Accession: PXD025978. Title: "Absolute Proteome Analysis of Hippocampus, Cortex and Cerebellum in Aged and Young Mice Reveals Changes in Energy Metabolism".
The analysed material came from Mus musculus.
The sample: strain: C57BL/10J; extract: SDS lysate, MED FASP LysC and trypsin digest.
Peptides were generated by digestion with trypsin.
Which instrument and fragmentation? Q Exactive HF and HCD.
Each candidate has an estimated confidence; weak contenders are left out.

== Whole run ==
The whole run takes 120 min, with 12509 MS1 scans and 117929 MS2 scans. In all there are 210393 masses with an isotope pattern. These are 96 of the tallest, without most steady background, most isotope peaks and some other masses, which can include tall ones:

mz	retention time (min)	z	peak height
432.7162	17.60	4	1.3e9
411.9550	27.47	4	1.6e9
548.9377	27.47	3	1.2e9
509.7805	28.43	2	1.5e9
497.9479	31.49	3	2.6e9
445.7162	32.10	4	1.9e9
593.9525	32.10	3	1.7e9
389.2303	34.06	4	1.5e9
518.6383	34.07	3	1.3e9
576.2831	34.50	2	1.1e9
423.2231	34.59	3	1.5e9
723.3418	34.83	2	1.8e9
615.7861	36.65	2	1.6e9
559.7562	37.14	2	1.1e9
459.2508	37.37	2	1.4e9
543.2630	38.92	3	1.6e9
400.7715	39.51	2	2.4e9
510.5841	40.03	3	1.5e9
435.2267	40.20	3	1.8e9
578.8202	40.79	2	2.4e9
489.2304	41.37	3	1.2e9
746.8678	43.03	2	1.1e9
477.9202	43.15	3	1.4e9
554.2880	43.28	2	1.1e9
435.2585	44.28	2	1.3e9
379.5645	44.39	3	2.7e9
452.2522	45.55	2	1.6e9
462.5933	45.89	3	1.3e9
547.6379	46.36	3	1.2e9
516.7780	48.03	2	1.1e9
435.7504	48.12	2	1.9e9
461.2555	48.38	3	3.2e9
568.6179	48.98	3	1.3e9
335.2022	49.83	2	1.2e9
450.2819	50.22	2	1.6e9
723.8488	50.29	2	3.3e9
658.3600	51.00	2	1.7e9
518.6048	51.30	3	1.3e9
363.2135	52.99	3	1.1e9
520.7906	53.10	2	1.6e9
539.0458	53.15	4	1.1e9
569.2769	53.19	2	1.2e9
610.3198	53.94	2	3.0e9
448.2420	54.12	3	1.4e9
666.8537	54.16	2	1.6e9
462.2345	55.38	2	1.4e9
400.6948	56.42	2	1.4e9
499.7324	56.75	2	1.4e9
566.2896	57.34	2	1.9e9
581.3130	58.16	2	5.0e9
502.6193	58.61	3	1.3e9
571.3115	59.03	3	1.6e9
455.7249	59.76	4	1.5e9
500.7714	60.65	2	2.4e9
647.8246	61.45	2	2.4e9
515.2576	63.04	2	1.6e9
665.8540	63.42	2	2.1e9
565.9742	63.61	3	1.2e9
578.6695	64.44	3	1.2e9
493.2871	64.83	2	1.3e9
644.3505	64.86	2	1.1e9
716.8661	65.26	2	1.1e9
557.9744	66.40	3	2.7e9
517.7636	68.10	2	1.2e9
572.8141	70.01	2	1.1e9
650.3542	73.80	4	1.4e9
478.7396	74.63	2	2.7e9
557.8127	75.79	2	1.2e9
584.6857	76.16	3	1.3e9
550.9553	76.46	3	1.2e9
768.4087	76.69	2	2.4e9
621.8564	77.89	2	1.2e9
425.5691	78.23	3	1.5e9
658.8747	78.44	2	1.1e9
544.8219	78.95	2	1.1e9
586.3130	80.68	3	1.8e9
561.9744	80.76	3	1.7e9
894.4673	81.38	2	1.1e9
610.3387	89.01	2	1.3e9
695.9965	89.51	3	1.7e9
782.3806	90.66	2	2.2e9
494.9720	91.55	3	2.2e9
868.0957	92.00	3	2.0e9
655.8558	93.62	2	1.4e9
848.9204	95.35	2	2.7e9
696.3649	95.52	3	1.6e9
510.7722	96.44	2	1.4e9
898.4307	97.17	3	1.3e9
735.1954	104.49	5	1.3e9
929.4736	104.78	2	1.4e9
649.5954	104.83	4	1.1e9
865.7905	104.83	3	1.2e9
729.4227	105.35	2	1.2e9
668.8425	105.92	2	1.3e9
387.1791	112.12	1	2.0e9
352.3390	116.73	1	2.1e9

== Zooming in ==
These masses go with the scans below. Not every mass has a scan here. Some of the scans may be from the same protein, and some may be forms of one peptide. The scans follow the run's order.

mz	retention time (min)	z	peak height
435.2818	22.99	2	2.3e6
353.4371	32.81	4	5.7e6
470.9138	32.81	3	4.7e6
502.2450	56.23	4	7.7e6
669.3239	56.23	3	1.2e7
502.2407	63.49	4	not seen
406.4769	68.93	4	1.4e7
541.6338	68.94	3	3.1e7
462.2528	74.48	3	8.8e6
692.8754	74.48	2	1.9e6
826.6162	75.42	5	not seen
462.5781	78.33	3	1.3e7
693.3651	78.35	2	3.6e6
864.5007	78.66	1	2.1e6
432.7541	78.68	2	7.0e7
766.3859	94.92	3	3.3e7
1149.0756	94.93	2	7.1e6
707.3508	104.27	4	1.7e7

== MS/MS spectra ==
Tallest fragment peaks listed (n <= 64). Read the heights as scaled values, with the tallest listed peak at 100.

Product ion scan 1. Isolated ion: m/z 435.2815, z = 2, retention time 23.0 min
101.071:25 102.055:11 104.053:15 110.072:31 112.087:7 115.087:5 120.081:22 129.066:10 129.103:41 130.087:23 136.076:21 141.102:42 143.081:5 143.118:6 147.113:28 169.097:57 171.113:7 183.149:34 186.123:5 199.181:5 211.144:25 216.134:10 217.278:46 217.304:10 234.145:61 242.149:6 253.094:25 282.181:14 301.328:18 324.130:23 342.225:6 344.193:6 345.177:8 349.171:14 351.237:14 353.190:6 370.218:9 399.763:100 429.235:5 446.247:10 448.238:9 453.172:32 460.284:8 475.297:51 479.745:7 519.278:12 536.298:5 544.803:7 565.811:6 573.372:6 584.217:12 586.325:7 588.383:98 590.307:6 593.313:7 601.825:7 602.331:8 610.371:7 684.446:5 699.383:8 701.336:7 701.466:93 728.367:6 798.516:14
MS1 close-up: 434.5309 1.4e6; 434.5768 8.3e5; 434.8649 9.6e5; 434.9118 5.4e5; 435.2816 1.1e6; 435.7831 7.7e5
Ions assigned: 399.763: y7++, 588.383: y5, 701.466: y6, 169.097: b2, 475.297: y4, 141.102: a2, 129.103: y1-H2O, 183.149: PL-CO internal, 147.113: y1, 211.144: PL internal, 130.087: y1-NH3, 282.181: b3, 351.237: y6++, 798.516: y7, 112.087: immonium R-NH3, 684.446: y6-NH3
Suggested sequence: APLLARTK (confidence 99%)
Looks chimeric with: DHAEMQAAVDSK, 3+, precursor 434.53. Ions: 234.145: y2, 253.094: b2, 324.130: b3, 349.171: y3, 448.238: y4, 453.172: b4, 519.278: y5, 584.217: b5

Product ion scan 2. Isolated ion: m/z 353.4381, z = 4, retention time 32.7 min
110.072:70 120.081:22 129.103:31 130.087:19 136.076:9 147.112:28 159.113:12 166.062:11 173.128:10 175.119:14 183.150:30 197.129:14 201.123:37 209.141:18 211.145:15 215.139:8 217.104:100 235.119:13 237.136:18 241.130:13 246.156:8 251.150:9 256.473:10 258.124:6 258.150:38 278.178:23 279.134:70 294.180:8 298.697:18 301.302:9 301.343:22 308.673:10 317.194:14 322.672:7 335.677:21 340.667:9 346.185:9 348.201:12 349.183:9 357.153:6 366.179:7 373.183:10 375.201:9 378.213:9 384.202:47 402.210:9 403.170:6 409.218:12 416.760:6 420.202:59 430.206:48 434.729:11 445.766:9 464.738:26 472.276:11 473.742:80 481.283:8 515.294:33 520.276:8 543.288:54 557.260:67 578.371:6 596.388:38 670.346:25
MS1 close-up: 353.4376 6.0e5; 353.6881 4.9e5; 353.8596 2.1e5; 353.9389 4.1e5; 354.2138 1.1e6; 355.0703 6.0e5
Ions assigned: 110.072: immonium H, 279.134: y5++, 557.260: y5, 420.202: y4, 543.288: b5, 430.206: b4, 384.202: y7++, 515.294: a5, 670.346: y6, 335.677: y6++, 317.194: y3, 175.119: y1, 241.130: b2-NH3, 348.201: PLH internal, 434.729: y8++, 256.473: y7+++, 373.183: b3, 402.210: a4, 349.183: precursor-NH3++++, 246.156: y2, 322.672: b6++
Suggested sequence: TRDGLTPLHCAAR (confidence 99%)

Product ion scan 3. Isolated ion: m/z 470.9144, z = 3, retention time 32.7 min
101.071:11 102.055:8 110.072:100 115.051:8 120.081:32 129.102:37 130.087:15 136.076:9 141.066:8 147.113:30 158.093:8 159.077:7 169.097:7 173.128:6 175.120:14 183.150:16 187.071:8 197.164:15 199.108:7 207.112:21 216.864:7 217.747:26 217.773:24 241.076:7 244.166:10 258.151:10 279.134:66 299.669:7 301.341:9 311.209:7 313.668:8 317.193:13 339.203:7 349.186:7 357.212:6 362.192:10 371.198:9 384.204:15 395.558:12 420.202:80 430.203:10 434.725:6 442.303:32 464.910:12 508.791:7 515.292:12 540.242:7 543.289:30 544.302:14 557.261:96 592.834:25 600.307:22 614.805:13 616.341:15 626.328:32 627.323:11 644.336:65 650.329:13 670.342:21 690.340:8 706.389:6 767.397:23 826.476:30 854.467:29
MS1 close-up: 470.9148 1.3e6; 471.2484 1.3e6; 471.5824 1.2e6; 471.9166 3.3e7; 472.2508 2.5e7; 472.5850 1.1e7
The same neutral mass as scan 2, in a different charge state and at about the same time. Shared peaks include that scan's y1, y3, y4, y5, y5++, y6, y7++ and y8++.
Ions assigned: 110.072: immonium H, 557.261: y5, 420.202: y4, 279.134: y5++, 644.336: b6, 626.328: b6-H2O, 826.476: a8, 543.289: b5, 854.467: b8, 767.397: y7, 670.342: y6, 616.341: a6, 384.204: y7++, 175.120: y1, 317.193: y3, 515.292: a5, 464.910: precursor-H2O+++, 430.203: b4, 362.192: b7-H2O++, 371.198: b7++, 158.093: y1-NH3, 313.668: b6-H2O++, 241.076: HC internal, 199.108: TP internal, 434.725: y8++
Suggested sequence: TRDGLTPLHCAAR (confidence 99%)

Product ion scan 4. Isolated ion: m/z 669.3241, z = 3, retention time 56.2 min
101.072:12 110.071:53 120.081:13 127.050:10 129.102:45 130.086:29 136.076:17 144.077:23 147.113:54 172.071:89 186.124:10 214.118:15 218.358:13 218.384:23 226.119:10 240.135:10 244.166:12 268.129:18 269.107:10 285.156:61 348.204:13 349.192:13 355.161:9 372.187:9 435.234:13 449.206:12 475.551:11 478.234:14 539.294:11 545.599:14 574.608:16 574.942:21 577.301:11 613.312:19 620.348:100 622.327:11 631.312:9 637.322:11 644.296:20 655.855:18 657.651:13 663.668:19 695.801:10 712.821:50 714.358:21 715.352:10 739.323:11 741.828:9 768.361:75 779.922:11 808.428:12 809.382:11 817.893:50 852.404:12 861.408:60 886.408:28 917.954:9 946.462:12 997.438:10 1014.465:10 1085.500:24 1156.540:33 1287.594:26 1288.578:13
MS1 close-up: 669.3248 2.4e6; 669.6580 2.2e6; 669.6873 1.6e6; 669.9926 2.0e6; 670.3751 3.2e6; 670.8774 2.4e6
Ions assigned: 172.071: b2, 285.156: b3, 861.408: y16++, 147.113: y1, 110.071: immonium H, 817.893: y15++, 712.821: y13++, 129.102: y1-H2O, 1156.540: y11, 130.086: y1-NH3, 886.408: y8, 1085.500: y10, 144.077: a2, 714.358: y6, 574.942: y16+++ 13C, 644.296: y12++, 268.129: b3-NH3, 574.608: y16+++, 478.234: y4, 348.204: PLH internal, 349.192: y3, 435.234: SPLH internal, 101.072: immonium Q, 852.404: y16-H2O++, 946.462: y18++, 577.301: y5, 809.382: y15-NH3++, 997.438: y9-NH3, 1014.465: y9, 269.107: HM internal, 917.954: y17++, 372.187: b4, 355.161: b4-NH3, 631.312: y18+++
Suggested sequence: NGLSPLHMAAQGDHVECVK (confidence 99%)

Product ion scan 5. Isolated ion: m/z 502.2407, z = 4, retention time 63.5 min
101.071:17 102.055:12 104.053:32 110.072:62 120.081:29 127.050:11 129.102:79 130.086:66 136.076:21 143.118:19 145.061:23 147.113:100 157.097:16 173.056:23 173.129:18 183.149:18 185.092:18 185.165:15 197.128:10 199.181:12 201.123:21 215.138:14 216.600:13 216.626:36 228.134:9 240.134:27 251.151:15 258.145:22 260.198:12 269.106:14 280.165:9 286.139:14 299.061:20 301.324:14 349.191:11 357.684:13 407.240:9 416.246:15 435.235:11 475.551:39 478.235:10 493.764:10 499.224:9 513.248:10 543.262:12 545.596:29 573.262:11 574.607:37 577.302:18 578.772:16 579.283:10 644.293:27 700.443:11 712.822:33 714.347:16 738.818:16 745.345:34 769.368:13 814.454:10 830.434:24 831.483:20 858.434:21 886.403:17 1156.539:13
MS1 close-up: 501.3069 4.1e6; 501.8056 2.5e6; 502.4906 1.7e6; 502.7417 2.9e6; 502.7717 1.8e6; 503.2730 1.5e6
Same neutral mass as scan 4, at another charge, but 7 min later. The peaks in common include scan 4's y4, y5, y6, y8, y11, y12++, y13++ and y16+++.
Ions assigned: 147.113: y1, 129.102: y1-H2O, 130.086: y1-NH3, 110.072: immonium H, 475.551: y13+++, 574.607: y16+++, 712.822: y13++, 104.053: immonium M, 545.596: y15+++, 240.134: GLS-H2O internal, 644.293: y12++, 173.056: GD internal, 145.061: GD-CO internal, 258.145: GLS internal, 201.123: LS internal, 185.092: SP internal, 173.129: LS-CO internal, 577.302: y5, 101.071: immonium Q, 886.403: y8, 578.772: y11++, 714.347: y6, 157.097: SP-CO internal, 251.151: LH internal, 269.106: HM internal, 357.684: y6++, 769.368: y14++, 1156.539: y11, 543.262: y10++, 102.055: immonium E, 349.191: y3, 435.235: SPLH internal, 478.235: y4, 513.248: y14+++, 499.224: y9-NH3++
Suggested sequence: NGLSPLHMAAQGDHVECVK (confidence 90%)

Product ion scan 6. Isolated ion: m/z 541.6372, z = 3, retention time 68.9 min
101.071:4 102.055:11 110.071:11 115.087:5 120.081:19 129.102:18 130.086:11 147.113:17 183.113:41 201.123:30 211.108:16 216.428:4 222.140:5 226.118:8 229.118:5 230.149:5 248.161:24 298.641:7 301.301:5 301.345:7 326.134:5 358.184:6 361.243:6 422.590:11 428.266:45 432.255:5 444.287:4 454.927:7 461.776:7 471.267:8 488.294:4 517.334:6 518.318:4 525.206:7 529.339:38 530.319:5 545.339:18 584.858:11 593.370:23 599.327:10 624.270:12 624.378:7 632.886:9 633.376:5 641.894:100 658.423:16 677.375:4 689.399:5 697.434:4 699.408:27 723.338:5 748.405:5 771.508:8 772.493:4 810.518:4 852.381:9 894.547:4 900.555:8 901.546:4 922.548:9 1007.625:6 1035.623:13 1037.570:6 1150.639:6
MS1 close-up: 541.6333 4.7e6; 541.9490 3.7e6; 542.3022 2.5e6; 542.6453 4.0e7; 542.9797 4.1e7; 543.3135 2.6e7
Ions assigned: 545.339: y4, 129.102: y1-H2O, 147.113: y1, 658.423: y5, 624.270: b6, 110.071: immonium H, 130.086: y1-NH3, 102.055: immonium E, 852.381: b8, 900.555: y7, 771.508: y6, 525.206: b5, 432.255: y3, 723.338: b7, 101.071: immonium Q
Suggested sequence: SGHDQVVELLLERK (confidence 90%)

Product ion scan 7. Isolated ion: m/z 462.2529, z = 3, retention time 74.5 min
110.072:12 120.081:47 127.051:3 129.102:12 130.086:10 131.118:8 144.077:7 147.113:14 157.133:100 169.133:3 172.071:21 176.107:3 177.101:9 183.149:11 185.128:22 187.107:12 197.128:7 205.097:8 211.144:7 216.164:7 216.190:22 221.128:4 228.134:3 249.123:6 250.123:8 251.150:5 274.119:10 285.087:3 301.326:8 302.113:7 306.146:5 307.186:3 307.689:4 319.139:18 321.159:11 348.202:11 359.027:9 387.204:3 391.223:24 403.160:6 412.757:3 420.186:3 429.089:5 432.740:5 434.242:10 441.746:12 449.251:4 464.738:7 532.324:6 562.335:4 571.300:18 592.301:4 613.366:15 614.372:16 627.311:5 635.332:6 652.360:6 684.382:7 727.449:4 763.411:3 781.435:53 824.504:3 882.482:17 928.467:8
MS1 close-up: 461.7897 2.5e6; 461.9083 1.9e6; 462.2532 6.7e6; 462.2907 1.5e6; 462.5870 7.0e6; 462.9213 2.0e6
Ions assigned: 157.133: a2, 781.435: y7, 120.081: immonium F, 391.223: y7++, 185.128: b2, 172.071: NG internal, 571.300: y5, 319.139: NGF internal, 882.482: y8, 147.113: y1, 110.072: immonium H, 441.746: y8++, 129.102: y1-H2O, 183.149: PL-CO internal, 348.202: PLH internal, 321.159: y3, 434.242: y4, 130.086: y1-NH3, 177.101: GF-CO internal, 250.123: y2, 205.097: GF internal, 211.144: PL internal, 684.382: y6, 144.077: NG-CO internal, 532.324: PLHIA internal, 635.332: PLHIAC internal, 249.123: FT internal, 251.150: LH internal, 432.740: y8-H2O++, 306.146: GFT internal, 449.251: TPLH internal, 221.128: FT-CO internal, 592.301: y11-NH3++, 228.134: LN internal, 420.186: NGFT internal
Suggested sequence: ALNGFTPLHIACK (confidence 99%)

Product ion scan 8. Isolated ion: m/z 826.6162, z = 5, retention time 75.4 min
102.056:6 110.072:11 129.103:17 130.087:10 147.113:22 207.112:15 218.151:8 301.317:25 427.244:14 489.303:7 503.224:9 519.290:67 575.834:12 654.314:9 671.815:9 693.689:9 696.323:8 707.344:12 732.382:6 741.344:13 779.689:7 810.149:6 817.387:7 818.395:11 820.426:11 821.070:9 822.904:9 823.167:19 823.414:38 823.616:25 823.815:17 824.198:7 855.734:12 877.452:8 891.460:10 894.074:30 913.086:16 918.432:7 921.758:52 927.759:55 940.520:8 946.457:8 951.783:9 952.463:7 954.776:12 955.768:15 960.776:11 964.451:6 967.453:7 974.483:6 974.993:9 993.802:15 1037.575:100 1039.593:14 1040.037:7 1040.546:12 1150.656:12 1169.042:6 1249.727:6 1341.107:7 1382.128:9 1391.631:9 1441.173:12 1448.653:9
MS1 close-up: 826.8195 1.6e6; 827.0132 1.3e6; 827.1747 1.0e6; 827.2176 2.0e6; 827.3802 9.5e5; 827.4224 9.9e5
Ions assigned: 1037.575: y10, 519.290: y10++, 927.759: b25+++, 894.074: b24+++, 147.113: y1, 129.103: y1-H2O, 993.802: b27+++, 207.112: a2, 427.244: y8++, 855.734: b23+++, 1150.656: y11, 575.834: y11++, 960.776: b26+++, 110.072: immonium H, 130.087: y1-NH3, 1382.128: b25-H2O++, 503.224: b9++, 671.815: b12++, 218.151: y2, 940.520: y9, 489.303: y5, 779.689: b21+++, 817.387: b22+++, 1249.727: y12, 1169.042: b21++
Suggested sequence: SFSSDRSHTLSHASYLRDSAMIDDTVVIPSHQVSALAK (confidence 90%)

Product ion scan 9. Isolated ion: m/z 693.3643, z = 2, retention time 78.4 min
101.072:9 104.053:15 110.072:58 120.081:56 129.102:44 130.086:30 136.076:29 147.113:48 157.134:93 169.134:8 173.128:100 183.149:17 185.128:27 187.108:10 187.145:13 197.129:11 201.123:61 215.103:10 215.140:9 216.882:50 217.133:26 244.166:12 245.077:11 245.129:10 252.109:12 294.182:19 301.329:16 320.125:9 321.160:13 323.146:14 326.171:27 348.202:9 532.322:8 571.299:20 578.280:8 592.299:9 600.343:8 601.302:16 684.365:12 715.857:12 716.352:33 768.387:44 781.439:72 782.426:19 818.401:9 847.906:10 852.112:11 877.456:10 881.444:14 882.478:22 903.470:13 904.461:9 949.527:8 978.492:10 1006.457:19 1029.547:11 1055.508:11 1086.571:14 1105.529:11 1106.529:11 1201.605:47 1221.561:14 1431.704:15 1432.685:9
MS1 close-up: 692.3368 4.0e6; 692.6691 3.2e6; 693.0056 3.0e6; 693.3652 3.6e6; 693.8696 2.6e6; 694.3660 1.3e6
Against scan 7, the neutral mass is about 0.98 Da heavier. The peaks in common include scan 7's b2, y1, y3, y5, y7 and y8.
Ions assigned: 157.134: a2, 781.439: y7, 110.072: immonium H, 120.081: immonium F, 147.113: y1, 1201.605: y11, 129.102: y1-H2O, 130.086: y1-NH3, 185.128: b2, 882.478: y8, 571.299: y5, 601.302: y11++, 1086.571: y10, 321.160: y3, 684.365: precursor-H2O++, 1029.547: y9, 320.125: N[+0.9840]GF internal, 592.299: y11-H2O++, 348.202: PLH internal, 532.322: PLHIA internal
Suggested sequence: ALN[+0.9840]GFTPLHIACK (confidence 99%)

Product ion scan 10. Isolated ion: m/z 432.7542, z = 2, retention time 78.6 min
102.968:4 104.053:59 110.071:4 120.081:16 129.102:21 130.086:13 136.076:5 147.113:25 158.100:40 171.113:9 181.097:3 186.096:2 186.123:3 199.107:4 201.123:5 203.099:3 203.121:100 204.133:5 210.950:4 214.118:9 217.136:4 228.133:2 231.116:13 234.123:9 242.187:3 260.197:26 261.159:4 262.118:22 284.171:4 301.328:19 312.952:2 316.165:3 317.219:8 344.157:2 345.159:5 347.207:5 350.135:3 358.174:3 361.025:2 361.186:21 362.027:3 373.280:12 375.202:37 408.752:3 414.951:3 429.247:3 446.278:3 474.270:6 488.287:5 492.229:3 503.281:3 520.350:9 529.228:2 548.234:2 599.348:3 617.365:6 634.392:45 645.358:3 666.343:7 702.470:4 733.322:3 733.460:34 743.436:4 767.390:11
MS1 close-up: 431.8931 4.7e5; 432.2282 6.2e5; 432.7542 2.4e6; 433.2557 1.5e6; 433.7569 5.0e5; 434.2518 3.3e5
Ions assigned: 203.121: a2, 104.053: immonium M, 634.392: y5, 375.202: NFL internal, 733.460: y6, 260.197: y2, 147.113: y1, 262.118: NF internal, 129.102: y1-H2O, 361.186: VNF internal, 120.081: immonium F, 130.086: y1-NH3, 231.116: b2, 373.280: y3, 520.350: y4, 234.123: NF-CO internal, 214.118: VN internal, 474.270: VNFL internal, 617.365: y5-NH3, 488.287: NFLL internal, 345.159: b3, 261.159: FL internal, 492.229: b4, 242.187: y2-H2O, 186.123: VN-CO internal
Suggested sequence: MVNFLLK (confidence 99%)

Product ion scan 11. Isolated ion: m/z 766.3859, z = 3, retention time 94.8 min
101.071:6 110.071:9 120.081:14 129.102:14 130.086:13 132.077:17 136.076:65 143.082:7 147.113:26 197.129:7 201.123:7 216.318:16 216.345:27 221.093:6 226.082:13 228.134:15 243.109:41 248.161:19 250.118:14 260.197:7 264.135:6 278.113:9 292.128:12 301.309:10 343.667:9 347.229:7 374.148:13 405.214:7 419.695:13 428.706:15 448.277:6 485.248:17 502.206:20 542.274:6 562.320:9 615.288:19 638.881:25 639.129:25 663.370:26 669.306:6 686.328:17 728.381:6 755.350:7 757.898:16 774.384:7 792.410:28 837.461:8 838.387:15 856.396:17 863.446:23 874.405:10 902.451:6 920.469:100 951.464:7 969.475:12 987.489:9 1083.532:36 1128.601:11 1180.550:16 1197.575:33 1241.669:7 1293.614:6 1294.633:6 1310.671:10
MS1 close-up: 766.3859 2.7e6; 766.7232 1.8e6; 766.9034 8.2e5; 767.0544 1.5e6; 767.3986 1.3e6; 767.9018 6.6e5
Ions assigned: 920.469: y9, 136.076: immonium Y, 243.109: b2, 1083.532: y10, 1197.575: y11, 792.410: y7, 147.113: y1, 663.370: y6, 863.446: y8, 502.206: b4, 248.161: y2, 615.288: b5, 856.396: b8-H2O, 686.328: b6, 1180.550: y11-NH3, 228.134: LN internal, 129.102: y1-H2O, 250.118: NY-CO internal, 374.148: b3, 226.082: b2-NH3, 130.086: y1-NH3, 969.475: b9-H2O, 292.128: YGA internal, 874.405: b8, 987.489: b9, 562.320: y5, 278.113: NY internal, 347.229: y3, 755.350: b7-H2O, 201.123: TV internal, 902.451: y9-H2O, 448.277: y4, 101.071: immonium Q, 221.093: YG internal, 542.274: y10++, 669.306: b6-NH3
Suggested sequence: NQMQIASTLLNYGAETNTVTK (confidence 99%)

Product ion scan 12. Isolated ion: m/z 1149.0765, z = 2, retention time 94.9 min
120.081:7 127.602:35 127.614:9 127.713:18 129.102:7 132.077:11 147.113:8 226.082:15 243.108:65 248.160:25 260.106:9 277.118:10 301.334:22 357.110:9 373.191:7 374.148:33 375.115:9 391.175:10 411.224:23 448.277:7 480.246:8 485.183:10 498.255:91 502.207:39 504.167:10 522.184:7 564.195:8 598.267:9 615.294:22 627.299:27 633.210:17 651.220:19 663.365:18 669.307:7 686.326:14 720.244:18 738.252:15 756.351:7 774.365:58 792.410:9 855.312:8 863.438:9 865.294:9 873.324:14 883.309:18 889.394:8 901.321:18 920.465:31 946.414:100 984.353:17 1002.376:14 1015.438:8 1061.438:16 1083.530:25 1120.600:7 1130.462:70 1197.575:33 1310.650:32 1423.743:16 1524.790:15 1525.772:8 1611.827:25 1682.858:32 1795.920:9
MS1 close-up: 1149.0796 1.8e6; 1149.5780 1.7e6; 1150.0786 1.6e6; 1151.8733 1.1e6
The same neutral mass as scan 11, at another charge and at about the same time. Recurring here: scan 11's y2, y4, y6, y7, y8, y9, y10 and y11.
Ions assigned: 243.108: b2, 502.207: b4, 374.148: b3, 1197.575: y11, 1310.650: y12, 1682.858: y16, 920.465: y9, 248.160: y2, 1083.530: y10, 1611.827: y15, 615.294: b5, 663.365: y6, 1423.743: y13, 226.082: b2-NH3, 1524.790: y14, 686.326: b6, 485.183: b4-NH3, 863.438: y8, 792.410: y7, 598.267: b5-NH3, 147.113: y1, 373.191: MQI internal, 129.102: y1-H2O, 448.277: y4, 669.307: b6-NH3
Suggested sequence: NQMQIASTLLNYGAETNTVTK (confidence 99%)

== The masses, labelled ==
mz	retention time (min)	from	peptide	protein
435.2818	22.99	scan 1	APLLARTK	Ank2
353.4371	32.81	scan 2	TRDGLTPLHCAAR	Ank2
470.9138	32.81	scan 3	TRDGLTPLHCAAR	Ank2
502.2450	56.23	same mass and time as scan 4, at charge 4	NGLSPLHMAAQGDHVECVK	Ank2
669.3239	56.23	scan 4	NGLSPLHMAAQGDHVECVK	Ank2
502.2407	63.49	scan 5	NGLSPLHMAAQGDHVECVK	Ank2
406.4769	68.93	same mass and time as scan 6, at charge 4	SGHDQVVELLLERK	Ank2
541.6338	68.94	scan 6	SGHDQVVELLLERK	Ank2
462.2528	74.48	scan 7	ALNGFTPLHIACK	Ank2 (or a close relative)
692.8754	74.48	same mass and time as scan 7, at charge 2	ALNGFTPLHIACK	Ank2 (or a close relative)
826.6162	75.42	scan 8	SFSSDRSHTLSHASYLRDSAMIDDTVVIPSHQVSALAK	Ank2
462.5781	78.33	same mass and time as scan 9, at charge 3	ALN[+0.9840]GFTPLHIACK	Ank2 (or a close relative)
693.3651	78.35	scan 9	ALN[+0.9840]GFTPLHIACK	Ank2 (or a close relative)
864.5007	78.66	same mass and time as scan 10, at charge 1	MVNFLLK	Ank2
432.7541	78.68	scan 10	MVNFLLK	Ank2
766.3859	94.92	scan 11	NQMQIASTLLNYGAETNTVTK	Ank2
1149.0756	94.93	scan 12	NQMQIASTLLNYGAETNTVTK	Ank2
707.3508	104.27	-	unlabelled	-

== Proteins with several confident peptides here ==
- Scans 1, 2, 3, 4, 5, 6, 7, 8, 9, 10, 11 and 12: 8 peptides of Ankyrin-2 (Ank2, Q8C8R3). These scans cover residues 296-349, 395-407, 640-660, 743-749 and 901-938 of its 3898 residues. 1 of the peptides could also come from a close relative.